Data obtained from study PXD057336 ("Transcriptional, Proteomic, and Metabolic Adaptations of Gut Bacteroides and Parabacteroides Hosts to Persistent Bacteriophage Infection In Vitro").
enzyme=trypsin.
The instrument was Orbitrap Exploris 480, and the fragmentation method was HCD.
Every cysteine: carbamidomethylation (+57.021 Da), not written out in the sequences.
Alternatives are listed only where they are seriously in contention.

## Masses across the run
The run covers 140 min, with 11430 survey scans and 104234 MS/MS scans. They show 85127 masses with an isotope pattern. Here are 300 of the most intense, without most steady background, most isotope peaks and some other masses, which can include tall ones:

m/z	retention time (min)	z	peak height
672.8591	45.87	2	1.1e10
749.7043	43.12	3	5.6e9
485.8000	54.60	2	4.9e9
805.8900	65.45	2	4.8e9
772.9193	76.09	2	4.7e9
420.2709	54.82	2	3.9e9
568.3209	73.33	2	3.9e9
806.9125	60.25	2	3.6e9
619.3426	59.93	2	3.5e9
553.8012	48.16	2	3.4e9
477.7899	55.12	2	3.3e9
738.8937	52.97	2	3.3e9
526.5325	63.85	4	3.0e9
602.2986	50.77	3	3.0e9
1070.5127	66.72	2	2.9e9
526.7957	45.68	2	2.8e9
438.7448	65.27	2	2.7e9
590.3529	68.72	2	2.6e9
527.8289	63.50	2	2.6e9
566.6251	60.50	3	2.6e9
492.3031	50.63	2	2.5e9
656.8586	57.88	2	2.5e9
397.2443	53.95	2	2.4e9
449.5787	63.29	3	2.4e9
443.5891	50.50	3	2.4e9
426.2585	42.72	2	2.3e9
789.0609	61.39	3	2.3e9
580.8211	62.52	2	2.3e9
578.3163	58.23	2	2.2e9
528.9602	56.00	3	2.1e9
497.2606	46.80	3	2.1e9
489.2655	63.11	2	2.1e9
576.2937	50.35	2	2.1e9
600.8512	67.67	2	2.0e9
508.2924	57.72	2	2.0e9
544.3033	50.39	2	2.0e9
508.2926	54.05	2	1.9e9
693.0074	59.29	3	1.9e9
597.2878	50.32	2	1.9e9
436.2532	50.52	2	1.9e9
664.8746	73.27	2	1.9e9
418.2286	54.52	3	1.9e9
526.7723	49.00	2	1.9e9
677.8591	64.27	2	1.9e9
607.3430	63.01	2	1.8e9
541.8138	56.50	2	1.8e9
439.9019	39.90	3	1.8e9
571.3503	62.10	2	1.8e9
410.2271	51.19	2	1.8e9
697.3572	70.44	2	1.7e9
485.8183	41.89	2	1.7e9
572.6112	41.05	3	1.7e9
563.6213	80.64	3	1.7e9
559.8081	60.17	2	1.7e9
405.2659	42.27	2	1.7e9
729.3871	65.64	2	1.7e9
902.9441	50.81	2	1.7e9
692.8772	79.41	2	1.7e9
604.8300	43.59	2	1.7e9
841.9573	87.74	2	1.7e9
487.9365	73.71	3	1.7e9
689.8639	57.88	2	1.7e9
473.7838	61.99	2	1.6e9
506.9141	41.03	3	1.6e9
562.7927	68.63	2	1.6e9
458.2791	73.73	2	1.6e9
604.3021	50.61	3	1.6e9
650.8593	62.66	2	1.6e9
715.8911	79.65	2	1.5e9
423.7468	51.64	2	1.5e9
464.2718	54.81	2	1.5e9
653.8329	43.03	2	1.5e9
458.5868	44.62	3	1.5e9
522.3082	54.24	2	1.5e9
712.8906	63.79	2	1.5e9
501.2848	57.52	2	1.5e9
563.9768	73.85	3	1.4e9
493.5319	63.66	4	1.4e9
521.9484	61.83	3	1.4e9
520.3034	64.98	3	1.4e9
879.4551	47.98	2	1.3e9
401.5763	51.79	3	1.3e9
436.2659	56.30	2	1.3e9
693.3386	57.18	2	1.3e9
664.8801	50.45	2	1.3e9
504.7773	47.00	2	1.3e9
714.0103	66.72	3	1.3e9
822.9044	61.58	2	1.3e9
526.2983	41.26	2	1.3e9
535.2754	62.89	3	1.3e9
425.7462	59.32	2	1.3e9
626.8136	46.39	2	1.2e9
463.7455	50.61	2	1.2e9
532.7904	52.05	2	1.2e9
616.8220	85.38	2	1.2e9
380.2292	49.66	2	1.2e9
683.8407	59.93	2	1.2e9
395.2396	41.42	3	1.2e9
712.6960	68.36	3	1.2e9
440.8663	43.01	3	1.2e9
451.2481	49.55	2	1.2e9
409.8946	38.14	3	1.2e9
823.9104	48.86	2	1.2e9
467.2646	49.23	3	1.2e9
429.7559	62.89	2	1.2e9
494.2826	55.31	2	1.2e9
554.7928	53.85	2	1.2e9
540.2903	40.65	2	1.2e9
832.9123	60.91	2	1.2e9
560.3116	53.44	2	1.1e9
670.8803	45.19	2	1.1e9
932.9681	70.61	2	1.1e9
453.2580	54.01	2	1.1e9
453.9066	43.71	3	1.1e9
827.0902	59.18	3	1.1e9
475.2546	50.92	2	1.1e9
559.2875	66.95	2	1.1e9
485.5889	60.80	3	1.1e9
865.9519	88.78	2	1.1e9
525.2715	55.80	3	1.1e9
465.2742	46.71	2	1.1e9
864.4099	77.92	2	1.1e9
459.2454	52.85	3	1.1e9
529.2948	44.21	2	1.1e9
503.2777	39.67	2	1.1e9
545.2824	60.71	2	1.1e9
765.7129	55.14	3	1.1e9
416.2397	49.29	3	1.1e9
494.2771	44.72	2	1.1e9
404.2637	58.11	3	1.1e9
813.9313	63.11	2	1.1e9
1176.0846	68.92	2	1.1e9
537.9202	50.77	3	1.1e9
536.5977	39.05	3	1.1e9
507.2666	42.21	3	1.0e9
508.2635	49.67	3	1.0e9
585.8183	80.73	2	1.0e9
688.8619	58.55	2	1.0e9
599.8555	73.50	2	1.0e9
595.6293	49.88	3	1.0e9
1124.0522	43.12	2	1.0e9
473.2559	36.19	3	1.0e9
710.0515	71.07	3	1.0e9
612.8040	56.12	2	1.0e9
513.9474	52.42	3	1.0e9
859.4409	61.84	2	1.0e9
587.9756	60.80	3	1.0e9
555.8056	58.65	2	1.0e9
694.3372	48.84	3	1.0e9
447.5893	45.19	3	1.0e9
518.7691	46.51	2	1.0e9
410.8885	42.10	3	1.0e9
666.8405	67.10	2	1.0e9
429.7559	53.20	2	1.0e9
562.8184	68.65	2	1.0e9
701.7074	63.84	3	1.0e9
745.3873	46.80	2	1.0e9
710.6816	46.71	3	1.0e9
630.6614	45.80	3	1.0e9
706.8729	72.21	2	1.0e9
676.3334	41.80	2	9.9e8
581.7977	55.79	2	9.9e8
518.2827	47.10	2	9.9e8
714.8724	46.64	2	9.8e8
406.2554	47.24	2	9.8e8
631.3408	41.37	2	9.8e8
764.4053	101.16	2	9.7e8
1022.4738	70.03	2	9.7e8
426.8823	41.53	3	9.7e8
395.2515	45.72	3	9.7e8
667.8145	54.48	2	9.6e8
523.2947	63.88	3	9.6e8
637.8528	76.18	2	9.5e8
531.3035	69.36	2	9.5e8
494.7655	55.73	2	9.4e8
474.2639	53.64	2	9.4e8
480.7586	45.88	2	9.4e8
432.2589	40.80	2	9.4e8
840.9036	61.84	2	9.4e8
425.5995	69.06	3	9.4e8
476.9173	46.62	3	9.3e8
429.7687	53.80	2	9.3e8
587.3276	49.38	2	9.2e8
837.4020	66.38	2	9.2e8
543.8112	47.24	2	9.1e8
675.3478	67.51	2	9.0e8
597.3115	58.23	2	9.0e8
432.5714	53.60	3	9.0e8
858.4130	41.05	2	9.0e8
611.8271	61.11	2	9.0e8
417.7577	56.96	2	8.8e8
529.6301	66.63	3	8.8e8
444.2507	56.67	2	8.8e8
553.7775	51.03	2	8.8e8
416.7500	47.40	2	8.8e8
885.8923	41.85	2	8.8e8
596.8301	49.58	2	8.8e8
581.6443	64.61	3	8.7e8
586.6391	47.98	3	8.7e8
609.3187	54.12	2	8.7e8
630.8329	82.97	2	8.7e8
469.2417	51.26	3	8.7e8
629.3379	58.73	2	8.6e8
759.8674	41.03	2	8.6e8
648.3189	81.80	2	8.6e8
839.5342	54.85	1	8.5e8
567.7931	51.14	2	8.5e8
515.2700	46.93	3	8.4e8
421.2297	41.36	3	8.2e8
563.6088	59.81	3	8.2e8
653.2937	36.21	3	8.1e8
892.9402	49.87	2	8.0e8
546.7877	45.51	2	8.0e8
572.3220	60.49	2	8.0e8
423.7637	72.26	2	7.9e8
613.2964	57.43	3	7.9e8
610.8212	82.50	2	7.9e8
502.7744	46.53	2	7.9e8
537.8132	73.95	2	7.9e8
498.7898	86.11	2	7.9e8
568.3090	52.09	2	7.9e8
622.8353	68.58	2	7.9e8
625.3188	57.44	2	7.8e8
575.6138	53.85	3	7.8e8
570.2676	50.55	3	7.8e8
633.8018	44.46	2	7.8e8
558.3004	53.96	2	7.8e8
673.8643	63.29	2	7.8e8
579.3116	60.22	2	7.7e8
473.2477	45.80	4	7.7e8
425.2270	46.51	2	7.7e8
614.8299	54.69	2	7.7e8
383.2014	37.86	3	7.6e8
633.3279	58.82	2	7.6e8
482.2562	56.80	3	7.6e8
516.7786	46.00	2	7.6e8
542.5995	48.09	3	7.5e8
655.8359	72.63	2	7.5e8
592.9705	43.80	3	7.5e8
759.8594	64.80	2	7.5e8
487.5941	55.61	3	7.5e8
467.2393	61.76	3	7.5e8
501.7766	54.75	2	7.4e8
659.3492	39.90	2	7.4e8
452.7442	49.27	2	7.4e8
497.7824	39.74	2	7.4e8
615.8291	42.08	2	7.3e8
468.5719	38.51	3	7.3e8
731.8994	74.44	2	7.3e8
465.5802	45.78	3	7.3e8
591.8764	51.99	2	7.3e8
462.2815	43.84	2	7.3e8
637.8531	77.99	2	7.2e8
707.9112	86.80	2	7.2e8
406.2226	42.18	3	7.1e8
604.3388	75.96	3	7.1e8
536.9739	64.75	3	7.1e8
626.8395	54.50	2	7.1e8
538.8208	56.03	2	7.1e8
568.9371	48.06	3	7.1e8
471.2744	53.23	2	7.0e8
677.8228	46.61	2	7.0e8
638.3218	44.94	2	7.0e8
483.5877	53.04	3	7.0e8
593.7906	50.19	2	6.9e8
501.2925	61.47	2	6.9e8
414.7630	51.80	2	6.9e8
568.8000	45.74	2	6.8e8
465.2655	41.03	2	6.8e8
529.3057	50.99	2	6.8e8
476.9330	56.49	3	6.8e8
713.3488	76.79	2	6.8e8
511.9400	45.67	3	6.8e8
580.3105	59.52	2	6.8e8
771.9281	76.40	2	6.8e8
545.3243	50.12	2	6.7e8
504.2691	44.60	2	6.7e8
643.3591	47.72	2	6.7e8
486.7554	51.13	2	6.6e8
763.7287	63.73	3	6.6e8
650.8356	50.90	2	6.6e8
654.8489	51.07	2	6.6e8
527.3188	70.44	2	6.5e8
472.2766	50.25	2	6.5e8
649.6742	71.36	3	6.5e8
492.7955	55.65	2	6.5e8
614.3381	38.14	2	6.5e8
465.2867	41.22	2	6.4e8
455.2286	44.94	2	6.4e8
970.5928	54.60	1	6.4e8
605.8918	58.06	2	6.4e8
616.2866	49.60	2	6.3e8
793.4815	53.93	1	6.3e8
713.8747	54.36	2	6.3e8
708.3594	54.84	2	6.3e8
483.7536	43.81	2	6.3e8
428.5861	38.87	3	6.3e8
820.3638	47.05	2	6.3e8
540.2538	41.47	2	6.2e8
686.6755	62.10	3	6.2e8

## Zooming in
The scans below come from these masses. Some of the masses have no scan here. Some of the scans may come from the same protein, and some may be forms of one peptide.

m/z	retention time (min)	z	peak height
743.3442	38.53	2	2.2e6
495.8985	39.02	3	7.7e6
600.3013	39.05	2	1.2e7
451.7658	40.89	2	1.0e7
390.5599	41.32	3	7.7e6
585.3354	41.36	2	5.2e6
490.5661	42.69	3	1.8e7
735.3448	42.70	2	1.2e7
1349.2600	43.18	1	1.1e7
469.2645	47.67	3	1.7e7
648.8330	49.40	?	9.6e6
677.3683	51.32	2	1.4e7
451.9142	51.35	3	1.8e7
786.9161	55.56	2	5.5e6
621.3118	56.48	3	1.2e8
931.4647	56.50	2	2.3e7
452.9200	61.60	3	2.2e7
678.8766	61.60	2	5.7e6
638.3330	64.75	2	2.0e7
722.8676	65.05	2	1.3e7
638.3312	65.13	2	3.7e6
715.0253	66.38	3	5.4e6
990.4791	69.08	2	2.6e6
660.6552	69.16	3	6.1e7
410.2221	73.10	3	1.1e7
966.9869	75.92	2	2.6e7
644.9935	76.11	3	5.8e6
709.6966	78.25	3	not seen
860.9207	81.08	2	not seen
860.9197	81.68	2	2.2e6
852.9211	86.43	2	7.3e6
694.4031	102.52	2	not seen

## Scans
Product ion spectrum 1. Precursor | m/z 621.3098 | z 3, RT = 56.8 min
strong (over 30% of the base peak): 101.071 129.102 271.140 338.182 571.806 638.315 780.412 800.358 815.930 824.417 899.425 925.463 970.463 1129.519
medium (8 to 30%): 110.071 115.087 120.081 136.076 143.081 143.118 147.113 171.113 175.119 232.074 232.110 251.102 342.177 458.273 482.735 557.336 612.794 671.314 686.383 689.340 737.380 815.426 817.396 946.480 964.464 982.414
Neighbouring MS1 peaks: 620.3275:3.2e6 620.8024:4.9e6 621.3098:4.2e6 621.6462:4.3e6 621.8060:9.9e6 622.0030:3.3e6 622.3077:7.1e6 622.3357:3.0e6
Sequence: ACAGARPYSIEEVSVPR [0.90]
Protein: RagB/SusD family nutrient uptake outer membrane protein (DWZ32_08905, A0AB37MEI8, Bacteroides intestinalis)
Peak labels: 136.076 is immonium Y, 175.119 is y(1), 232.074 is b(2), 458.273 is y(4), 557.336 is y(5), 686.383 is y(6), 780.412 is y(14)++, 815.426 is y(7), 815.930 is y(15)++
Further peaks fit a co-eluting peptide: AAQAVEAFDYR (2+, m/z 620.80): 143.081 is b(2), 271.140 is b(3), 338.182 is y(2), 342.177 is b(4), 671.314 is y(5), 800.358 is y(6), 899.425 is y(7), 970.463 is y(8)

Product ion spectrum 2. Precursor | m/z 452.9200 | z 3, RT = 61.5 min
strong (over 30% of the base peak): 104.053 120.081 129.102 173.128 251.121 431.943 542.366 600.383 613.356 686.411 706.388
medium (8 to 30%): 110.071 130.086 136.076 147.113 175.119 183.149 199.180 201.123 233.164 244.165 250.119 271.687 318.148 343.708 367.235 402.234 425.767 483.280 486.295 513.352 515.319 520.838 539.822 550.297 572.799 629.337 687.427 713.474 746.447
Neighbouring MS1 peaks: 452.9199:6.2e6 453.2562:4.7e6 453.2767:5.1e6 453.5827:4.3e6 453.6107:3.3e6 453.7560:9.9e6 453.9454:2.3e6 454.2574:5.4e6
Sequence: MFIDHLSPLRK [0.90] / MFIDHISPLRK [0.10]
The I/L forms fit the peaks equally well.
Protein: Peptide deformylase (def, A0A412XPQ1, Bacteroides intestinalis)
Peak labels, assuming the first: 104.053 is immonium M, 110.071 is immonium H, 120.081 is immonium F, 129.102 is y(1)-H2O, 130.086 is y(1)-NH3, 147.113 is y(1), 251.121 is a(2), 425.767 is y(7)++, 483.280 is y(8)++, 513.352 is y(4), 539.822 is y(9)++, 600.383 is y(5), 613.356 is y(10)++, 713.474 is y(6)

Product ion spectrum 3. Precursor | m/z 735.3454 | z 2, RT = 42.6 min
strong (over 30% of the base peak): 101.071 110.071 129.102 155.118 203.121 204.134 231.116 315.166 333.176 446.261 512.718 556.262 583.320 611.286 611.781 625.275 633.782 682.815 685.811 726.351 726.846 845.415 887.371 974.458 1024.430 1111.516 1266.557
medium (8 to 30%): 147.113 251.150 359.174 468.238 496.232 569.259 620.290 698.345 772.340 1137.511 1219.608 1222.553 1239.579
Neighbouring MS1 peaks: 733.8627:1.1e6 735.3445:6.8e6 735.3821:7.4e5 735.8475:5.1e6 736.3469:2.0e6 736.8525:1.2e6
Sequence: VMQHEFDHLEGK [0.99]
Protein: Peptide deformylase (def, A0A412XPQ1, Bacteroides intestinalis)
Peak labels: 101.071 is immonium Q, 110.071 is immonium H, 129.102 is y(1)-H2O, 147.113 is y(1), 203.121 is a(2), 204.134 is y(2), 231.116 is b(2), 251.150 is int(HL), 315.166 is y(3)-H2O, 333.176 is y(3), 359.174 is b(3), 446.261 is y(4), 468.238 is a(4), 496.232 is b(4), 512.718 is b(8)++, 556.262 is y(9)++, 569.259 is b(9)++, 583.320 is y(5), 611.286 is y(10)-H2O++, 611.781 is y(10)-NH3++, 620.290 is y(10)++, 625.275 is b(5), 633.782 is b(10)++, 685.811 is y(11)++, 698.345 is y(6), 772.340 is b(6), 845.415 is y(7), 887.371 is b(7), 974.458 is y(8), 1024.430 is b(8), 1111.516 is y(9), 1137.511 is b(9), 1222.553 is y(10)-NH3, 1239.579 is y(10), 1266.557 is b(10)

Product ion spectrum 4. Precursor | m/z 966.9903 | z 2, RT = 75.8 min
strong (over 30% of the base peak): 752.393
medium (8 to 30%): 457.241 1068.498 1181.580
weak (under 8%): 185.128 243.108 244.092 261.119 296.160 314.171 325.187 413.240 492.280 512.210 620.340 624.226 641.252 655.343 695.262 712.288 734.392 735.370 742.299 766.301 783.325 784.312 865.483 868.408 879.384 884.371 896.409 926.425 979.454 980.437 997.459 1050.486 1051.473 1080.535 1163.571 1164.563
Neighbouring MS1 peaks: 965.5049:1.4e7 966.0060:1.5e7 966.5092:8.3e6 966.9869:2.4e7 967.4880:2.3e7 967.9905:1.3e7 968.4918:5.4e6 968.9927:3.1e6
Sequence: AITPADNNEAAIPPTPVQN [0.90]
Protein: RagB/SusD family nutrient uptake outer membrane protein (DWZ32_08905, A0AB37MEI8, Bacteroides intestinalis)
Peak labels: 185.128 is b(2), 243.108 is y(2)-H2O, 244.092 is y(2)-NH3, 261.119 is y(2), 296.160 is int(PPT), 325.187 is int(PVQ), 457.241 is y(4), 492.280 is int(PPTPV), 512.210 is int(PADNN), 620.340 is int(PPTPVQ), 641.252 is int(PADNNE), 655.343 is y(6), 734.392 is y(7)-H2O, 735.370 is y(7)-NH3, 752.393 is y(7), 865.483 is y(8), 926.425 is b(9), 979.454 is b(10)-H2O, 980.437 is b(10)-NH3, 997.459 is b(10), 1050.486 is b(11)-H2O, 1051.473 is b(11)-NH3, 1068.498 is b(11), 1163.571 is b(12)-H2O, 1164.563 is b(12)-NH3, 1181.580 is b(12)

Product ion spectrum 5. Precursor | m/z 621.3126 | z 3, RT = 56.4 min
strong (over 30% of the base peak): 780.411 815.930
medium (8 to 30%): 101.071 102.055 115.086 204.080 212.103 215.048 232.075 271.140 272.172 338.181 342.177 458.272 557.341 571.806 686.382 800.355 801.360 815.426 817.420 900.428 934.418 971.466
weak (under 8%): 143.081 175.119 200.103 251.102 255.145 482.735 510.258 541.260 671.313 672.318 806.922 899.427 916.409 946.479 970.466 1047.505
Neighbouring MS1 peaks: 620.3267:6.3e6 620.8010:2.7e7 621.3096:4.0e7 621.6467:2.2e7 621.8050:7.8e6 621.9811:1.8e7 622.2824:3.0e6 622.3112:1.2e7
Same precursor as scan 1 and at about the same time. Shared peaks include scan 1's b(2), y(1), y(4), y(5), y(6), y(7), y(14)++ and y(15)++.
Sequence: ACAGARPYSIEEVSVPR [0.99]
Protein: RagB/SusD family nutrient uptake outer membrane protein (DWZ32_08905, A0AB37MEI8, Bacteroides intestinalis)
Peak labels: 102.055 is immonium E, 175.119 is y(1), 200.103 is int(AGA), 204.080 is a(2), 232.075 is b(2), 251.102 is int(YS), 255.145 is y(2)-NH3, 272.172 is y(2), 458.272 is y(4), 557.341 is y(5), 686.382 is y(6), 780.411 is y(14)++, 806.922 is y(15)-H2O++, 815.426 is y(7), 815.930 is y(15)++, 916.409 is b(9)-H2O, 934.418 is b(9), 1047.505 is b(10)
Further peaks fit a co-eluting peptide: AAQAVEAFDYR (2+, m/z 620.80): 143.081 is b(2), 271.140 is b(3), 338.181 is y(2), 342.177 is b(4), 671.313 is y(5), 800.355 is y(6), 899.427 is y(7), 970.466 is y(8)

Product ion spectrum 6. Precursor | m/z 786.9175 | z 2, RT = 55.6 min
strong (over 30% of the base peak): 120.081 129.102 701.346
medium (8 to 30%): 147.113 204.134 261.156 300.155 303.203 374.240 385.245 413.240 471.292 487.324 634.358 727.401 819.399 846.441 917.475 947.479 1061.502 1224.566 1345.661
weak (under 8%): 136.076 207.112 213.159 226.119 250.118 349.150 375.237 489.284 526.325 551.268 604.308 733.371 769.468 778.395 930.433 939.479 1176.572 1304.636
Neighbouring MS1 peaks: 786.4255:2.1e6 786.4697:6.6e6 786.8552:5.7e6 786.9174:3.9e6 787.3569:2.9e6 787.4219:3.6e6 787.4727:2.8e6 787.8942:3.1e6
Sequence: KVAEDIAPDYPNLK [0.98]
Protein: Peptide deformylase (def, A0A412XPQ1, Bacteroides intestinalis)
Peak labels: 129.102 is y(1)-H2O, 136.076 is immonium Y, 147.113 is y(1), 300.155 is int(VAE), 374.240 is y(3), 471.292 is y(4), 634.358 is y(5), 727.401 is b(7), 846.441 is y(7), 917.475 is y(8), 939.479 is b(9), 1345.661 is y(12)
Further peaks fit a co-eluting peptide: FSNYNQSQDWVGK (2+, m/z 786.86): 204.134 is y(2), 303.203 is y(3), 349.150 is b(3), 489.284 is y(4), 604.308 is y(5), 819.399 is y(7), 1061.502 is y(9), 1224.566 is y(10)

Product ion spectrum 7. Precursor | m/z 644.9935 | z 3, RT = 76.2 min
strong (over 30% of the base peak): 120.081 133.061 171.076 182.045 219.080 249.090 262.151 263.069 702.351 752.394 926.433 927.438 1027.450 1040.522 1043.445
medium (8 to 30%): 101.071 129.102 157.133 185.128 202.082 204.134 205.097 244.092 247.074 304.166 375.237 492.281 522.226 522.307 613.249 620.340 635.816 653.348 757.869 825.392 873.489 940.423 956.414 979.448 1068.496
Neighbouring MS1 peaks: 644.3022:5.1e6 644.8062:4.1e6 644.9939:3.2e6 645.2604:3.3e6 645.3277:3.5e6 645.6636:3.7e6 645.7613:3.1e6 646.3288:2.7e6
The same neutral mass as scan 4, in a different charge state and at about the same time. Shared peaks include that scan's b(2), b(11) and y(7).
Sequence: AITPADNNEAAIPPTPVQN [0.90]
Protein: RagB/SusD family nutrient uptake outer membrane protein (DWZ32_08905, A0AB37MEI8, Bacteroides intestinalis)
Peak labels: 101.071 is immonium Q, 133.061 is y(1), 157.133 is a(2), 185.128 is b(2), 244.092 is y(2)-NH3, 752.394 is y(7), 979.448 is b(10)-H2O, 1068.496 is b(11)

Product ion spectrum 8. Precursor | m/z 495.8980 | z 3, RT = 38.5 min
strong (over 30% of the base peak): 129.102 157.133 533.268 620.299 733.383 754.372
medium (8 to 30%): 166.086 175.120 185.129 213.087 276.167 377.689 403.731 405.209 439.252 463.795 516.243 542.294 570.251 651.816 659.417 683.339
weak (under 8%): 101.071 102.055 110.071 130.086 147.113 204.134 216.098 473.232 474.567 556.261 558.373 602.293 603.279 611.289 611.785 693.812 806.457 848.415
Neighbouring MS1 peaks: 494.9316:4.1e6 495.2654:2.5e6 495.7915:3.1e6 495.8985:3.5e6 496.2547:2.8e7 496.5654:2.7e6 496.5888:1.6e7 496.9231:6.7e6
Against scan 3, this peptide measures about 16.00 Da heavier. Shared peaks include scan 3's y(1), y(2) and y(9)++. Shifted by that mass, divided by the ion's charge: scan 3's y(11)++ to 693.812.
Sequence: VM[Oxidation]QHEFDHLEGK [0.90]
Protein: Peptide deformylase (def, A0A412XPQ1, Bacteroides intestinalis)
Peak labels: 101.071 is immonium Q, 102.055 is immonium E, 110.071 is immonium H, 129.102 is y(1)-H2O, 130.086 is y(1)-NH3, 147.113 is y(1), 204.134 is y(2), 474.567 is parent-CH4SO+++, 556.261 is y(9)++, 611.289 is y(10)-H2O++, 611.785 is y(10)-NH3++, 693.812 is y(11)++

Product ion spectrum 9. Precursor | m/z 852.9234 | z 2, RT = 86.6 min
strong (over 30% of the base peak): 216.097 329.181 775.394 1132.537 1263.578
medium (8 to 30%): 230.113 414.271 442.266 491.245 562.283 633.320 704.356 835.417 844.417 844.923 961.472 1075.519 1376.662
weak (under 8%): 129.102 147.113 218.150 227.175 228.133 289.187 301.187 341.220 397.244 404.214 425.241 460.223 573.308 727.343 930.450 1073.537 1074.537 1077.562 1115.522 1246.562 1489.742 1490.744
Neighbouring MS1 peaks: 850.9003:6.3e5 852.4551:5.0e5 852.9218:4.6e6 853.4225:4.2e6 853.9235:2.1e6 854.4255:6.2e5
Sequence: TNLLMGNWAAAASDAAK [0.99]
Protein: RagB/SusD family nutrient uptake outer membrane protein (DWZ32_08905, A0AB37MEI8, Bacteroides intestinalis)
Peak labels: 129.102 is y(1)-H2O, 147.113 is y(1), 216.097 is b(2), 218.150 is y(2), 227.175 is int(LL), 228.133 is int(NL), 230.113 is int(AAS), 289.187 is y(3), 301.187 is a(3), 329.181 is b(3), 341.220 is int(NLL), 404.214 is y(4), 414.271 is a(4), 425.241 is b(4)-NH3, 442.266 is b(4), 491.245 is y(5), 562.283 is y(6), 573.308 is b(5), 633.320 is y(7), 704.356 is y(8), 727.343 is b(7)-NH3, 775.394 is y(9), 930.450 is b(8), 961.472 is y(10), 1075.519 is y(11), 1132.537 is y(12), 1263.578 is y(13), 1376.662 is y(14), 1489.742 is y(15), 1490.744 is y(15) M+1

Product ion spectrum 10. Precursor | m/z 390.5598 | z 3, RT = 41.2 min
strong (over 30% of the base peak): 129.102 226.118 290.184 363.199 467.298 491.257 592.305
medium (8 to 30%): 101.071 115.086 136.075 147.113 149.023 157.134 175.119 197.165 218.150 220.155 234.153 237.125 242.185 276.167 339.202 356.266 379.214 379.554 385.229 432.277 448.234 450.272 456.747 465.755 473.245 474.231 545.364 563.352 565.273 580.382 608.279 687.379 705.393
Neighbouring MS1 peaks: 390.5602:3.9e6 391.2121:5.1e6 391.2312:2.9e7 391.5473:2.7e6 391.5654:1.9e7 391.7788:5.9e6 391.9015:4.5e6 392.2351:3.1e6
Sequence: QRQPDITLAK [0.90]
Protein: UDP-glucuronate decarboxylase (BILFYP9_01996, A0A6N2UFX8, Bacteroides intestinalis)
Peak labels: 101.071 is a(1), 129.102 is y(1)-H2O, 147.113 is y(1), 218.150 is y(2), 385.229 is a(3), 432.277 is y(4), 545.364 is y(5), 608.279 is b(5)-NH3
Further peaks fit a co-eluting peptide: KLPQLTQSTR (3+, m/z 391.23): 175.119 is y(1), 242.185 is b(2), 276.167 is y(2), 363.199 is y(3), 467.298 is b(4), 491.257 is y(4), 580.382 is b(5), 592.305 is y(5), 705.393 is y(6)

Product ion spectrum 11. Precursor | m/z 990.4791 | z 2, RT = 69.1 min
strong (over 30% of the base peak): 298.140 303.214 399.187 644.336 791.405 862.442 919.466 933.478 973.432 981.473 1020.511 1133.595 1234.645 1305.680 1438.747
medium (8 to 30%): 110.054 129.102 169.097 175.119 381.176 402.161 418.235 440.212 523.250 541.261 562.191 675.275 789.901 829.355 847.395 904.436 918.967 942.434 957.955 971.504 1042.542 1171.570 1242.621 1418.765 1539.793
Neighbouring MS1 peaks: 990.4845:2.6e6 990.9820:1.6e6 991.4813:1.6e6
Sequence: TANDCIATLSAAFPEDKR [0.99]
Protein: RagB/SusD family nutrient uptake outer membrane protein (DWZ32_08905, A0AB37MEI8, Bacteroides intestinalis)
Peak labels: 175.119 is y(1), 303.214 is y(2), 402.161 is b(4), 562.191 is b(5), 644.336 is y(5), 675.275 is b(6), 789.901 is y(14)++, 791.405 is y(6), 829.355 is b(8)-H2O, 862.442 is y(7), 904.436 is y(16)++, 933.478 is y(8), 942.434 is b(9)-H2O, 981.473 is parent-H2O++, 1020.511 is y(9), 1133.595 is y(10), 1234.645 is y(11), 1305.680 is y(12), 1418.765 is y(13)

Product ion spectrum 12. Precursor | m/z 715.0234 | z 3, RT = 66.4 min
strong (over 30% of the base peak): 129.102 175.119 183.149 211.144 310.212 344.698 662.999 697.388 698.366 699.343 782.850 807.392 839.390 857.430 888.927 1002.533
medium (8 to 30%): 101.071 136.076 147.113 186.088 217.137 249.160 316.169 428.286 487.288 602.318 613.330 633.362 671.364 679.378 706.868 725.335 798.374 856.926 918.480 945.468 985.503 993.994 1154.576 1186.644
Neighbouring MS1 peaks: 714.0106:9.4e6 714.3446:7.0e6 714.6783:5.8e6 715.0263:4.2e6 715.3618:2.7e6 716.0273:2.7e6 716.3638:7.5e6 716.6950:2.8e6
Sequence: GVPLVLDTM[Oxidation]TDDEKLNNPR [0.90]
Protein: RagB/SusD family nutrient uptake outer membrane protein (DWZ32_08905, A0AB37MEI8, Bacteroides intestinalis)
Peak labels: 129.102 is a(2), 175.119 is y(1), 310.212 is int(VPL), 662.999 is y(17)+++, 725.335 is y(12)++, 782.850 is y(13)++, 807.392 is y(14)-CH4SO++, 839.390 is y(14)++, 856.926 is y(15)-CH4SO++, 857.430 is y(15)-CH4SO++ M+1, 888.927 is y(15)++, 945.468 is y(16)++, 985.503 is y(8), 993.994 is y(17)++

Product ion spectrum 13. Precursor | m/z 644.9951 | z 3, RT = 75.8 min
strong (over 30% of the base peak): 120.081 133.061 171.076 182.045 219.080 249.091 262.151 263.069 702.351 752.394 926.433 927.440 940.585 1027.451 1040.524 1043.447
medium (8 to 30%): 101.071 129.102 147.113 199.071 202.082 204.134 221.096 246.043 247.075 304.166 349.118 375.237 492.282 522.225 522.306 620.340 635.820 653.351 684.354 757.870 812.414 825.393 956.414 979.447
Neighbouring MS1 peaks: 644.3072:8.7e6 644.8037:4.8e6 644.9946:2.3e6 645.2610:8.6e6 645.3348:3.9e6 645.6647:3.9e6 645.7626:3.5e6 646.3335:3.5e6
Sequence: AITPADNNEAAIPPTPVQN [0.60]
Protein: RagB/SusD family nutrient uptake outer membrane protein (DWZ32_08905, A0AB37MEI8, Bacteroides intestinalis), if the peptide is right
Peak labels: 101.071 is immonium Q, 133.061 is y(1), 752.394 is y(7), 926.433 is b(9), 979.447 is b(10)-H2O

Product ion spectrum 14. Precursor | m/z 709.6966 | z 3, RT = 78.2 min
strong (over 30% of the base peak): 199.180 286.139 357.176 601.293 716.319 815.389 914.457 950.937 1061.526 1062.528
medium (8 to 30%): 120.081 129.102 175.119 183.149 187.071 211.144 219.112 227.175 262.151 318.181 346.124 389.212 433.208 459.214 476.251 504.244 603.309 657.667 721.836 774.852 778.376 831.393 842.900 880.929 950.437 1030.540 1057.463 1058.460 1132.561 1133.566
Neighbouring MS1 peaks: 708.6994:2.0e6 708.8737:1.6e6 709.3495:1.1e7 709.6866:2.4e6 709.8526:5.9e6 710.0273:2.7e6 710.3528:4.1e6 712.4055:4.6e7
Compared with scan 12, this peptide measures about 15.98 Da lighter. Shared peaks include that scan's y(1). Moved by the same mass, divided by the ion's charge: that scan's y(13)++ to 774.852, y(14)++ to 831.393, y(15)++ to 880.929, y(17)+++ to 657.667.
Sequence: GVPLVLDTMTDDEKLNNPR [0.90]
Protein: RagB/SusD family nutrient uptake outer membrane protein (DWZ32_08905, A0AB37MEI8, Bacteroides intestinalis)
Peak labels: 129.102 is a(2), 175.119 is y(1), 601.293 is y(10)++, 657.667 is y(17)+++, 774.852 is y(13)++, 831.393 is y(14)++, 880.929 is y(15)++
Further peaks fit a co-eluting peptide: ADVAFVVDPDVDR (2+, m/z 709.35): 187.071 is b(2), 286.139 is b(3), 357.176 is b(4), 389.212 is y(3), 504.244 is b(5), 603.309 is b(6), 716.319 is y(6), 815.389 is y(7), 914.457 is b(9), 1061.526 is y(9), 1132.561 is y(10)

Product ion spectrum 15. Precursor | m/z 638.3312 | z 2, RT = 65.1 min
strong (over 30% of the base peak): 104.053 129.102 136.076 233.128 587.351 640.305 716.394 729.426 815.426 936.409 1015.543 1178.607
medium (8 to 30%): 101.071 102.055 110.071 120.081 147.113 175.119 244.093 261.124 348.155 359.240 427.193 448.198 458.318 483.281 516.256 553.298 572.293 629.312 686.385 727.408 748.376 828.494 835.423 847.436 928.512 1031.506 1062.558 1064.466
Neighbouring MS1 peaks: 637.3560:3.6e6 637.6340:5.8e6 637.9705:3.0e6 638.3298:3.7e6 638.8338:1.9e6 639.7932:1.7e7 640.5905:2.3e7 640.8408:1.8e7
Against scan 1, the neutral mass is about 586.26 Da lighter. Shared peaks include scan 1's y(1), y(6) and y(7).
Sequence: PYSIEEVSVPR [0.99]
Protein: RagB/SusD family nutrient uptake outer membrane protein (DWZ32_08905, A0AB37MEI8, Bacteroides intestinalis)
Peak labels: 102.055 is immonium E, 136.076 is immonium Y, 175.119 is y(1), 233.128 is a(2), 261.124 is b(2), 348.155 is b(3), 686.385 is y(6), 815.426 is y(7), 928.512 is y(8), 1015.543 is y(9), 1178.607 is y(10)

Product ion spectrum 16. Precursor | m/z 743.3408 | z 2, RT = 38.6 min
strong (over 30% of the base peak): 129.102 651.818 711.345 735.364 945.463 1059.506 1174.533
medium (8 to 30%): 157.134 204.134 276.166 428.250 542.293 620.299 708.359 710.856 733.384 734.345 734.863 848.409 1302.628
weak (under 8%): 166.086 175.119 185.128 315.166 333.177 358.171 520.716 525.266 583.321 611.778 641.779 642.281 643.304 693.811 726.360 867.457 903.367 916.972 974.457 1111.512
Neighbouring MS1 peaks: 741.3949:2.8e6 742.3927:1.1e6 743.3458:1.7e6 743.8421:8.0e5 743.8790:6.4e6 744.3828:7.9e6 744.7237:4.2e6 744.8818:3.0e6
Relative to scan 3, this peptide measures about 15.99 Da heavier. The peaks in common include that scan's y(2), y(3), y(5), y(8) and y(9). Moved by the same mass, divided by the ion's charge: that scan's b(7) to 903.367, b(8)++ to 520.716, b(10)++ to 641.779, y(11)++ to 693.811.
Sequence: VM[Oxidation]QHEFDHLEGK [0.99]
Protein: Peptide deformylase (def, A0A412XPQ1, Bacteroides intestinalis)
Peak labels: 129.102 is y(1)-H2O, 204.134 is y(2), 315.166 is y(3)-H2O, 333.177 is y(3), 428.250 is y(4)-H2O, 520.716 is b(8)++, 583.321 is y(5), 611.778 is y(10)-NH3++, 641.779 is b(10)++, 642.281 is b(10)++ M+1, 693.811 is y(11)++, 711.345 is parent-CH4SO++, 903.367 is b(7), 974.457 is y(8), 1111.512 is y(9)
Further peaks fit a co-eluting peptide: ALKDNPDISQETR (2+, m/z 743.88): 175.119 is y(1), 185.128 is b(2), 276.166 is y(2), 542.293 is b(5), 620.299 is y(5), 733.384 is y(6), 848.409 is y(7), 867.457 is b(8), 945.463 is y(8), 1059.506 is y(9), 1174.533 is y(10), 1302.628 is y(11)

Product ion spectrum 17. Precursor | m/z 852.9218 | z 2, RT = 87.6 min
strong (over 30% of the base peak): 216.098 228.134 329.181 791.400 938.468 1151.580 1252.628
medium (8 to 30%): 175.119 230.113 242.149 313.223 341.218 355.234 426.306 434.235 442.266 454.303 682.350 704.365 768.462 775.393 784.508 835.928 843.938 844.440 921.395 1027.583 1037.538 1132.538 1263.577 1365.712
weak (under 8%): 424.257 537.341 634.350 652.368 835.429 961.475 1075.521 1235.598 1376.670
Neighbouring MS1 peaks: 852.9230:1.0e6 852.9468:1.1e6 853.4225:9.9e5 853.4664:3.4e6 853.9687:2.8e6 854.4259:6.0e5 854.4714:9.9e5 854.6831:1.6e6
Same precursor as scan 9. The peaks in common include that scan's b(4), y(8), y(9), y(10), y(11), y(12), y(13) and y(14).
Sequence: TNLLMGNWAAAASDAAK [0.99]
Protein: RagB/SusD family nutrient uptake outer membrane protein (DWZ32_08905, A0AB37MEI8, Bacteroides intestinalis)
Peak labels: 216.098 is b(2), 230.113 is int(AAS), 329.181 is b(3), 424.257 is b(4)-H2O, 442.266 is b(4), 704.365 is y(8), 775.393 is y(9), 961.475 is y(10), 1075.521 is y(11), 1132.538 is y(12), 1263.577 is y(13), 1376.670 is y(14)
Further peaks fit a co-eluting peptide: VGALLTNVFSGNVTTGR (2+, m/z 853.47): 175.119 is y(1), 228.134 is b(3), 341.218 is b(4), 434.235 is y(4), 454.303 is b(5), 768.462 is b(8), 791.400 is y(8), 938.468 is y(9), 1037.538 is y(10), 1151.580 is y(11), 1252.628 is y(12), 1365.712 is y(13)

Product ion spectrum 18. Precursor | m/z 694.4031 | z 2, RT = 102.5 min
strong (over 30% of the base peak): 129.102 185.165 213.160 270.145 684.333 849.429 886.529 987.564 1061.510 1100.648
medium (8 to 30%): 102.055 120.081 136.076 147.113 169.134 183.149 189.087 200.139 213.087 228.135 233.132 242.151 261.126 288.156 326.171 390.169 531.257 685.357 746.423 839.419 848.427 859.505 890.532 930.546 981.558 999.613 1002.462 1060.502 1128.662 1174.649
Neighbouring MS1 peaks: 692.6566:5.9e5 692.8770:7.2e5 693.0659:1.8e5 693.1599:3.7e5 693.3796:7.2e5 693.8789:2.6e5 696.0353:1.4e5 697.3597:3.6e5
Sequence: TSVLGAINMLGLAK [0.95]
Protein: UDP-glucuronate decarboxylase (BILFYP9_01996, A0A6N2UFX8, Bacteroides intestinalis)
Peak labels: 129.102 is y(1)-H2O, 147.113 is y(1), 189.087 is b(2), 200.139 is y(2)-H2O, 242.151 is int(LGA), 270.145 is b(3)-H2O, 288.156 is b(3), 746.423 is y(7), 859.505 is y(8), 930.546 is y(9), 987.564 is y(10), 1100.648 is y(11)

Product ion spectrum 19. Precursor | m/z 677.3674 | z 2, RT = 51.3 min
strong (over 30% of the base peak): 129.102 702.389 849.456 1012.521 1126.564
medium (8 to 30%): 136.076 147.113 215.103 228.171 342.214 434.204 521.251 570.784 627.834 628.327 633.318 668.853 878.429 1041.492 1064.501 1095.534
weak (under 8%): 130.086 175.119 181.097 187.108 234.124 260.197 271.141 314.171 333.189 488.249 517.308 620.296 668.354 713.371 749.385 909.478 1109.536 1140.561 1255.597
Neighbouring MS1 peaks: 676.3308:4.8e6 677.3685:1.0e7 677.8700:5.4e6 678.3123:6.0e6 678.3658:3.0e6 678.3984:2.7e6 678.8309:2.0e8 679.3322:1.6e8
Sequence: VKNYFGQALASR [0.99]
Protein: RagB/SusD family nutrient uptake outer membrane protein (DWZ32_08905, A0AB37MEI8, Bacteroides intestinalis)
Peak labels: 136.076 is immonium Y, 175.119 is y(1), 228.171 is b(2), 333.189 is y(3), 342.214 is b(3), 488.249 is b(4)-NH3, 517.308 is y(5), 627.834 is y(11)++, 668.853 is parent-NH3++, 702.389 is y(7), 849.456 is y(8), 1012.521 is y(9), 1109.536 is y(10)-NH3, 1126.564 is y(10)
Further peaks fit a co-eluting peptide: VDVYEDKDMLK (2+, m/z 677.83): 147.113 is y(1), 215.103 is b(2), 260.197 is y(2), 314.171 is b(3), 749.385 is y(6), 878.429 is y(7), 1041.492 is y(8), 1140.561 is y(9)

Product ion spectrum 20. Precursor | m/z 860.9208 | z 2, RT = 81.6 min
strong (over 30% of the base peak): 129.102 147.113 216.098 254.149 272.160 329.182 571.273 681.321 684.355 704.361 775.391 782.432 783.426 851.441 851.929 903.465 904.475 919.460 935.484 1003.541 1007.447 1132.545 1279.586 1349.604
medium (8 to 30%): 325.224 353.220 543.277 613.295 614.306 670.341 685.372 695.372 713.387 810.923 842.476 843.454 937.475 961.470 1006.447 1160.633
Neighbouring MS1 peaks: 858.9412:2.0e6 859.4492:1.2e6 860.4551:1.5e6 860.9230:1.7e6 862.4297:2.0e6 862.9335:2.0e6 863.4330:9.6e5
Against scan 9, this peptide measures about 15.99 Da heavier. Shared peaks include scan 9's b(2), b(3), y(1), y(8), y(9), y(10) and y(12). Moved by the same mass: scan 9's y(13) to 1279.586.
Sequence: TNLLM[Oxidation]GNWAAAASDAAK [0.99]
Protein: RagB/SusD family nutrient uptake outer membrane protein (DWZ32_08905, A0AB37MEI8, Bacteroides intestinalis)
Peak labels: 129.102 is y(1)-H2O, 147.113 is y(1), 216.098 is b(2), 272.160 is y(3)-NH3, 329.182 is b(3), 704.361 is y(8), 775.391 is y(9), 851.929 is parent-H2O++, 961.470 is y(10), 1132.545 is y(12), 1279.586 is y(13)

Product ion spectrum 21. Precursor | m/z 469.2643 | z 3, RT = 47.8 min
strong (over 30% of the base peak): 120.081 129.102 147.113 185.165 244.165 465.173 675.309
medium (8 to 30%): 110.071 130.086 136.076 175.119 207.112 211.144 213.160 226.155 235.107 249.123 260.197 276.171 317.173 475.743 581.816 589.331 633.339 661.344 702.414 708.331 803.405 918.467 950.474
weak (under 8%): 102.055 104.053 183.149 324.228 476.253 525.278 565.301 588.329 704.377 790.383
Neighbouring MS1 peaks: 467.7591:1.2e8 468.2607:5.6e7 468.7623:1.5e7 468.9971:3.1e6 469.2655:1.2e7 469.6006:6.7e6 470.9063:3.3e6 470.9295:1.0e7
Sequence: LVFKPLPHDDPK [0.90]
Protein: UDP-glucuronate decarboxylase (BILFYP9_01996, A0A6N2UFX8, Bacteroides intestinalis)
Peak labels: 110.071 is immonium H, 120.081 is immonium F, 129.102 is y(1)-H2O, 130.086 is y(1)-NH3, 147.113 is y(1), 183.149 is int(PL-CO), 185.165 is a(2), 211.144 is int(PL), 213.160 is b(2), 226.155 is y(2)-H2O, 244.165 is y(2), 276.171 is int(FK), 465.173 is int(PHDD), 581.816 is b(10)++, 675.309 is int(PLPHDD), 708.331 is y(6), 803.405 is y(7)-H2O, 918.467 is y(8)

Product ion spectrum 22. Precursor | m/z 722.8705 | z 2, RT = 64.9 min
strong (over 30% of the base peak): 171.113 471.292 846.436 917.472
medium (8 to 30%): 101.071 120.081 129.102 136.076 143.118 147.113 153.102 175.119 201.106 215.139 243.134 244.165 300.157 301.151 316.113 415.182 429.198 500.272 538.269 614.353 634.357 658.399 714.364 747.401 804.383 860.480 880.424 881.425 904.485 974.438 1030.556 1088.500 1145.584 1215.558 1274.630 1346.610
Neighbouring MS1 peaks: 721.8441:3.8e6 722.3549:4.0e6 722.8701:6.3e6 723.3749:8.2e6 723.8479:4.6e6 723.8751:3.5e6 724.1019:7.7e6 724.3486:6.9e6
Compared with scan 6, this peptide measures about 128.09 Da lighter. Shared peaks include scan 6's y(1), y(4), y(5), y(7) and y(8).
Sequence: VAEDIAPDYPNLK [0.99]
Protein: Peptide deformylase (def, A0A412XPQ1, Bacteroides intestinalis)
Peak labels: 129.102 is y(1)-H2O, 136.076 is immonium Y, 143.118 is a(2), 147.113 is y(1), 153.102 is b(2)-H2O, 171.113 is b(2), 300.157 is b(3), 316.113 is int(AED), 415.182 is b(4), 429.198 is int(AEDI), 471.292 is y(4), 634.357 is y(5), 846.436 is y(7), 917.472 is y(8), 974.438 is b(9), 1030.556 is y(9), 1145.584 is y(10), 1274.630 is y(11)

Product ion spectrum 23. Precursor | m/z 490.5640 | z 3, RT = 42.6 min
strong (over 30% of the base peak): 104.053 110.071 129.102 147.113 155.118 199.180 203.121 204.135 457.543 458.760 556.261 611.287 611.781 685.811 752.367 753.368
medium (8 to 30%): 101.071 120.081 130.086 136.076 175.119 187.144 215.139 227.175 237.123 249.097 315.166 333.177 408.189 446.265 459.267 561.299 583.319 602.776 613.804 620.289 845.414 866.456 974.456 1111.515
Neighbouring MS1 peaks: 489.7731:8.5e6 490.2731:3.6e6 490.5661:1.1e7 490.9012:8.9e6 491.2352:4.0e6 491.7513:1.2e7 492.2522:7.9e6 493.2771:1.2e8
Same neutral mass as scan 3, at another charge and at about the same time. The peaks in common include scan 3's y(4), y(5), y(7), y(8), y(9), y(9)++, y(10)++ and y(11)++.
Sequence: VMQHEFDHLEGK [0.99]
Protein: Peptide deformylase (def, A0A412XPQ1, Bacteroides intestinalis)
Peak labels: 101.071 is immonium Q, 104.053 is immonium M, 110.071 is immonium H, 120.081 is immonium F, 129.102 is y(1)-H2O, 130.086 is y(1)-NH3, 147.113 is y(1), 203.121 is a(2), 204.135 is y(2), 315.166 is y(3)-H2O, 333.177 is y(3), 446.265 is y(4), 457.543 is y(11)+++, 556.261 is y(9)++, 583.319 is y(5), 611.287 is y(10)-H2O++, 611.781 is y(10)-NH3++, 620.289 is y(10)++, 685.811 is y(11)++, 845.414 is y(7), 974.456 is y(8), 1111.515 is y(9)

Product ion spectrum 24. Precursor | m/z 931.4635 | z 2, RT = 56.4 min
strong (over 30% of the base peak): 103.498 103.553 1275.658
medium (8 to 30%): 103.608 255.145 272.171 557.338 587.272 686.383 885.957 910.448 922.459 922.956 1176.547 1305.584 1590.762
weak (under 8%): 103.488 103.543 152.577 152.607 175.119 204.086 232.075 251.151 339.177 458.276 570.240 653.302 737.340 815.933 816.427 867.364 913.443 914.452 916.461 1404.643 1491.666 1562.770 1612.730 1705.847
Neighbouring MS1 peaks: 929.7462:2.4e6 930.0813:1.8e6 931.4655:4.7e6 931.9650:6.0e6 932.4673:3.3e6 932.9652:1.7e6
The same neutral mass as scan 5, in a different charge state and at about the same time. The peaks in common include scan 5's b(2), y(1), y(2), y(4), y(5), y(6) and y(15)++.
Sequence: ACAGARPYSIEEVSVPR [0.99]
Protein: RagB/SusD family nutrient uptake outer membrane protein (DWZ32_08905, A0AB37MEI8, Bacteroides intestinalis)
Peak labels: 175.119 is y(1), 232.075 is b(2), 255.145 is y(2)-NH3, 272.171 is y(2), 458.276 is y(4), 557.338 is y(5), 570.240 is b(6)-NH3, 587.272 is b(6), 653.302 is b(12)++, 686.383 is y(6), 737.340 is b(14)-H2O++, 815.933 is y(15)++, 922.459 is parent-H2O++, 922.956 is parent-NH3++, 1176.547 is b(11), 1275.658 is y(11), 1305.584 is b(12), 1404.643 is b(13), 1491.666 is b(14), 1562.770 is a(15), 1590.762 is b(15)

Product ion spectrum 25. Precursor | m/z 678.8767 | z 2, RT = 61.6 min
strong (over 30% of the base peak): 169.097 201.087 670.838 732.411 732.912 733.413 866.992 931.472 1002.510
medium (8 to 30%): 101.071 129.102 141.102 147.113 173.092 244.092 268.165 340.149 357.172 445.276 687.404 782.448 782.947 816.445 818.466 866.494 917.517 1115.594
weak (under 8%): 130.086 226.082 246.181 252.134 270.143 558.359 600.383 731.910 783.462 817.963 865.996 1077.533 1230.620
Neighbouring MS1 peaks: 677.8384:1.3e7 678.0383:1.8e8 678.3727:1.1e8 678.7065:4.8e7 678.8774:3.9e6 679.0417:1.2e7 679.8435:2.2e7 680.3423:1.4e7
Sequence: MFIDHLSPLRK [0.55] / MFIDHISPLRK [0.05]
The I/L forms fit the peaks equally well.
Protein: Peptide deformylase (def, A0A412XPQ1, Bacteroides intestinalis), if the peptide is right
Peak labels, assuming the first: 129.102 is y(1)-H2O, 130.086 is y(1)-NH3, 147.113 is y(1), 600.383 is y(5)
Further peaks fit a co-eluting peptide: QDLADEELAQVK (2+, m/z 679.84): 244.092 is b(2), 246.181 is y(2), 445.276 is y(4), 558.359 is y(5), 687.404 is y(6), 816.445 is y(7), 931.472 is y(8), 1002.510 is y(9), 1115.594 is y(10), 1230.620 is y(11)

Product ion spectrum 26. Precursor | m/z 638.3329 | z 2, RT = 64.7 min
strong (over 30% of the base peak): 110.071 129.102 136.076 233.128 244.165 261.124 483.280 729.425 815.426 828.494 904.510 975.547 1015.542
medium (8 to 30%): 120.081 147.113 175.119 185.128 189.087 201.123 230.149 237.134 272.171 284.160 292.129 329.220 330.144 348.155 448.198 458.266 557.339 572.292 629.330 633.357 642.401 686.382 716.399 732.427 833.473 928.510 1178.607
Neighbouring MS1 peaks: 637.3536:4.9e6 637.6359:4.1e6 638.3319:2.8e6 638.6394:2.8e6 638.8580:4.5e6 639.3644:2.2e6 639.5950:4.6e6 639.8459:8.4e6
Same precursor as scan 15 and at about the same time. Shared peaks include scan 15's b(2), b(3), y(1), y(6), y(7), y(8), y(9) and y(10).
Sequence: PYSIEEVSVPR [0.99]
Protein: RagB/SusD family nutrient uptake outer membrane protein (DWZ32_08905, A0AB37MEI8, Bacteroides intestinalis)
Peak labels: 136.076 is immonium Y, 175.119 is y(1), 201.123 is int(SI), 233.128 is a(2), 261.124 is b(2), 272.171 is y(2), 284.160 is int(SVP), 330.144 is b(3)-H2O, 348.155 is b(3), 557.339 is y(5), 629.330 is parent-H2O++, 686.382 is y(6), 815.426 is y(7), 928.510 is y(8), 1015.542 is y(9), 1178.607 is y(10)

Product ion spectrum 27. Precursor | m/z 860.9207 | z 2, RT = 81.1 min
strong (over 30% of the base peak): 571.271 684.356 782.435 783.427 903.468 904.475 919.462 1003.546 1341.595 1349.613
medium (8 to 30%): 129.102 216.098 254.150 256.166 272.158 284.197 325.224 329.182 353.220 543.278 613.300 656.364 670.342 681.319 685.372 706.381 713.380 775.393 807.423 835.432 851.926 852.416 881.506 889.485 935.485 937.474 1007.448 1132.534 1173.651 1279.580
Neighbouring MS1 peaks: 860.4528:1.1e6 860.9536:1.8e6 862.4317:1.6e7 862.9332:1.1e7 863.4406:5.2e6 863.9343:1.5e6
The same precursor as scan 20. Recurring here: that scan's b(2), b(3), y(9), y(12) and y(13).
Sequence: TNLLM[Oxidation]GNWAAAASDAAK [0.90]
Protein: RagB/SusD family nutrient uptake outer membrane protein (DWZ32_08905, A0AB37MEI8, Bacteroides intestinalis)
Peak labels: 129.102 is y(1)-H2O, 216.098 is b(2), 272.158 is y(3)-NH3, 329.182 is b(3), 775.393 is y(9), 1132.534 is y(12), 1279.580 is y(13)

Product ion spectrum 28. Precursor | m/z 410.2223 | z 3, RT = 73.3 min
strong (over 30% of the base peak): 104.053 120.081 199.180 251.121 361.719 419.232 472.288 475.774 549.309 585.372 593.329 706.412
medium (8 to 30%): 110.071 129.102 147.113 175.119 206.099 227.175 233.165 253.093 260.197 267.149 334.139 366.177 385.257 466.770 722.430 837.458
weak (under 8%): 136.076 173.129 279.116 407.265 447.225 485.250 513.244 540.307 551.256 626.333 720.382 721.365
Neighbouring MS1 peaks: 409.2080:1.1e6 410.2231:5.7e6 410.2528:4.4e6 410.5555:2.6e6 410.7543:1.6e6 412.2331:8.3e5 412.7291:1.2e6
Against scan 2, the neutral mass is about 128.09 Da lighter. Shifted by that mass, divided by the ion's charge: scan 2's y(4) to 385.257 (y(3) here), y(5) to 472.288 (y(4) here), y(6) to 585.372 (y(5) here), y(7)++ to 361.719 (y(6)++ here), y(8)++ to 419.232 (y(7)++ here).
Sequence: MFIDHLSPLR [0.90] / MFIDHISPLR [0.10]
The I/L forms fit the peaks equally well.
Protein: Peptide deformylase (def, A0A412XPQ1, Bacteroides intestinalis)
Peak labels, assuming the first: 104.053 is immonium M, 110.071 is immonium H, 120.081 is immonium F, 175.119 is y(1), 251.121 is a(2), 253.093 is int(DH), 279.116 is b(2), 361.719 is y(6)++, 366.177 is int(IDH), 385.257 is y(3), 419.232 is y(7)++, 466.770 is y(8)-H2O++, 472.288 is y(4), 475.774 is y(8)++, 513.244 is int(FIDH), 540.307 is y(9)-H2O++, 549.309 is y(9)++, 585.372 is y(5), 722.430 is y(6), 837.458 is y(7)

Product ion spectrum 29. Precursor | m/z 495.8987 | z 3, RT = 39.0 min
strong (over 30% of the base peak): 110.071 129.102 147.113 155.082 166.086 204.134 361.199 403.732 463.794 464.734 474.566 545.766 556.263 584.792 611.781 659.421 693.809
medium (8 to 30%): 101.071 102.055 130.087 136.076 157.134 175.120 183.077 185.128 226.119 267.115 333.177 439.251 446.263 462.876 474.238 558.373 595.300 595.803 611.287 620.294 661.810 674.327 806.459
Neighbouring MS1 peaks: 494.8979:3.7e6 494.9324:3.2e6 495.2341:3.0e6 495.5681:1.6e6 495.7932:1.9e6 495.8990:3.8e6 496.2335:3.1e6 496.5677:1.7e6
The same precursor as scan 8 and at about the same time. Recurring here: scan 8's y(1), y(2), y(9)++ and y(11)++.
Sequence: VM[Oxidation]QHEFDHLEGK [0.99]
Protein: Peptide deformylase (def, A0A412XPQ1, Bacteroides intestinalis)
Peak labels: 101.071 is immonium Q, 102.055 is immonium E, 110.071 is immonium H, 129.102 is y(1)-H2O, 130.087 is y(1)-NH3, 147.113 is y(1), 204.134 is y(2), 333.177 is y(3), 446.263 is y(4), 462.876 is y(11)+++, 474.566 is parent-CH4SO+++, 556.263 is y(9)++, 611.287 is y(10)-H2O++, 611.781 is y(10)-NH3++, 620.294 is y(10)++, 661.810 is y(11)-CH4SO++, 693.809 is y(11)++

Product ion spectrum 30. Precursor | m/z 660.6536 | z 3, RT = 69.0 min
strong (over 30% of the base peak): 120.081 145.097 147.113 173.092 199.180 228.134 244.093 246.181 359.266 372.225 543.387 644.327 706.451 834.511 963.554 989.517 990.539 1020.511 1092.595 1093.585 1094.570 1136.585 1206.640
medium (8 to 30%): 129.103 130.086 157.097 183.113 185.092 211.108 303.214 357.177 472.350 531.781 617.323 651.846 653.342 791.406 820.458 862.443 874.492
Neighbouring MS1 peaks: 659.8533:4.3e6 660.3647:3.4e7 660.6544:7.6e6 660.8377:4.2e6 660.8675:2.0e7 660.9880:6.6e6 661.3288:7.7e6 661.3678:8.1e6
The same neutral mass as scan 11, at another charge and at about the same time. Shared peaks include that scan's y(2), y(6), y(7) and y(9).
Sequence: TANDCIATLSAAFPEDKR [0.90]
Protein: RagB/SusD family nutrient uptake outer membrane protein (DWZ32_08905, A0AB37MEI8, Bacteroides intestinalis)
Peak labels: 120.081 is immonium F, 145.097 is a(2), 173.092 is b(2), 303.214 is y(2), 653.342 is y(12)++, 791.406 is y(6), 862.443 is y(7), 1020.511 is y(9)
Further peaks fit a co-eluting peptide: INEEQYALLVK (2+, m/z 660.36): 147.113 is y(1), 228.134 is b(2), 246.181 is y(2), 357.177 is b(3), 359.266 is y(3), 472.350 is y(4), 543.387 is y(5), 706.451 is y(6), 834.511 is y(7), 963.554 is y(8), 1092.595 is y(9), 1206.640 is y(10)

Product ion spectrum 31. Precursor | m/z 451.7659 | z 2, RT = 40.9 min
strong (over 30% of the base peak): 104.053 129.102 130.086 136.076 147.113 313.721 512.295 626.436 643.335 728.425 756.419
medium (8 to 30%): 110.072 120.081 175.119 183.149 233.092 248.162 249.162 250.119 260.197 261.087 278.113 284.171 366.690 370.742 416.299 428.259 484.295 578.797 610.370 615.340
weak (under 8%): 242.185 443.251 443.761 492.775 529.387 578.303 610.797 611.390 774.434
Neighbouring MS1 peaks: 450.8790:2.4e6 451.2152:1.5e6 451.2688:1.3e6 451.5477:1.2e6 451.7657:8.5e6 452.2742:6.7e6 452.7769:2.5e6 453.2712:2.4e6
Sequence: GRLNAMLK [0.90]
Protein: Peptide deformylase (def, A0A412XPQ1, Bacteroides intestinalis)
Peak labels: 104.053 is immonium M, 129.102 is y(1)-H2O, 130.086 is y(1)-NH3, 147.113 is y(1), 242.185 is y(2)-H2O, 260.197 is y(2), 443.251 is parent-NH3++, 512.295 is b(5), 615.340 is a(6), 643.335 is b(6), 728.425 is a(7), 756.419 is b(7)

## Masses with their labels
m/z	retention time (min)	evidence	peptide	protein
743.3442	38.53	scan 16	VM[Oxidation]QHEFDHLEGK	def
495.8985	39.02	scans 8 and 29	VM[Oxidation]QHEFDHLEGK	def
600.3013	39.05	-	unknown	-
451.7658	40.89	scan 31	GRLNAMLK	def
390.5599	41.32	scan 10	QRQPDITLAK	UDP-glucuronate decarboxylase (A0A6N2UFX8)
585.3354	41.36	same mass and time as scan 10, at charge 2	QRQPDITLAK	UDP-glucuronate decarboxylase (A0A6N2UFX8)
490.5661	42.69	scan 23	VMQHEFDHLEGK	def
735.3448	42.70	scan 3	VMQHEFDHLEGK	def
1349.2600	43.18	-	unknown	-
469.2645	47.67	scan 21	LVFKPLPHDDPK	UDP-glucuronate decarboxylase (A0A6N2UFX8)
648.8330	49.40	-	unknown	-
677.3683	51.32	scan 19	VKNYFGQALASR	RagB/SusD family nutrient uptake outer membrane protein (A0AB37MEI8)
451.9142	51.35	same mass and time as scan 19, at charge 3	VKNYFGQALASR	RagB/SusD family nutrient uptake outer membrane protein (A0AB37MEI8)
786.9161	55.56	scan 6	KVAEDIAPDYPNLK	def
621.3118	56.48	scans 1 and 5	ACAGARPYSIEEVSVPR	RagB/SusD family nutrient uptake outer membrane protein (A0AB37MEI8)
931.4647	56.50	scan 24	ACAGARPYSIEEVSVPR	RagB/SusD family nutrient uptake outer membrane protein (A0AB37MEI8)
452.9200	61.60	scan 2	MFIDHLSPLRK	def
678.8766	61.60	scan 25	MFIDHLSPLRK (uncertain)	def, if the peptide is right
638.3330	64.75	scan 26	PYSIEEVSVPR	RagB/SusD family nutrient uptake outer membrane protein (A0AB37MEI8)
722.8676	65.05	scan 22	VAEDIAPDYPNLK	def
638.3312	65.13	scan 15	PYSIEEVSVPR	RagB/SusD family nutrient uptake outer membrane protein (A0AB37MEI8)
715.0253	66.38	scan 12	GVPLVLDTM[Oxidation]TDDEKLNNPR	RagB/SusD family nutrient uptake outer membrane protein (A0AB37MEI8)
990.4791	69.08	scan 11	TANDCIATLSAAFPEDKR	RagB/SusD family nutrient uptake outer membrane protein (A0AB37MEI8)
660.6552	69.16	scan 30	TANDCIATLSAAFPEDKR	RagB/SusD family nutrient uptake outer membrane protein (A0AB37MEI8)
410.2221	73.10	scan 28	MFIDHLSPLR	def
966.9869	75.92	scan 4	AITPADNNEAAIPPTPVQN	RagB/SusD family nutrient uptake outer membrane protein (A0AB37MEI8)
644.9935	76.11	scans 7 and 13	AITPADNNEAAIPPTPVQN	RagB/SusD family nutrient uptake outer membrane protein (A0AB37MEI8)
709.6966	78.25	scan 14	GVPLVLDTMTDDEKLNNPR	RagB/SusD family nutrient uptake outer membrane protein (A0AB37MEI8)
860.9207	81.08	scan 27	TNLLM[Oxidation]GNWAAAASDAAK	RagB/SusD family nutrient uptake outer membrane protein (A0AB37MEI8)
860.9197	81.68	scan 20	TNLLM[Oxidation]GNWAAAASDAAK	RagB/SusD family nutrient uptake outer membrane protein (A0AB37MEI8)
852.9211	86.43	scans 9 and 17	TNLLMGNWAAAASDAAK	RagB/SusD family nutrient uptake outer membrane protein (A0AB37MEI8)
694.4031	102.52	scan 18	TSVLGAINMLGLAK	UDP-glucuronate decarboxylase (A0A6N2UFX8)

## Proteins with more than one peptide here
- Scans 1, 4, 5, 7, 9, 11, 12, 14, 15, 17, 19, 20, 24, 26, 27 and 30: 7 peptides of RagB/SusD family nutrient uptake outer membrane protein (DWZ32_08905, A0AB37MEI8, Bacteroides intestinalis). These scans cover residues 132-149, 153-164, 187-205, 251-284 and 529-547 of its 547 residues. Scan 13 may belong here too.
- Scans 2, 3, 6, 8, 16, 22, 23, 28, 29 and 31: 6 peptides of Peptide deformylase (def, A0A412XPQ1, Bacteroides intestinalis). These scans cover residues 15-28, 137-159 and 164-171 of its 184 residues. Scan 25 may belong here too.
- Scans 10, 18 and 21: 3 peptides of UDP-glucuronate decarboxylase (BILFYP9_01996, A0A6N2UFX8, Bacteroides intestinalis). These scans cover residues 92-105 and 264-285 of its 314 residues.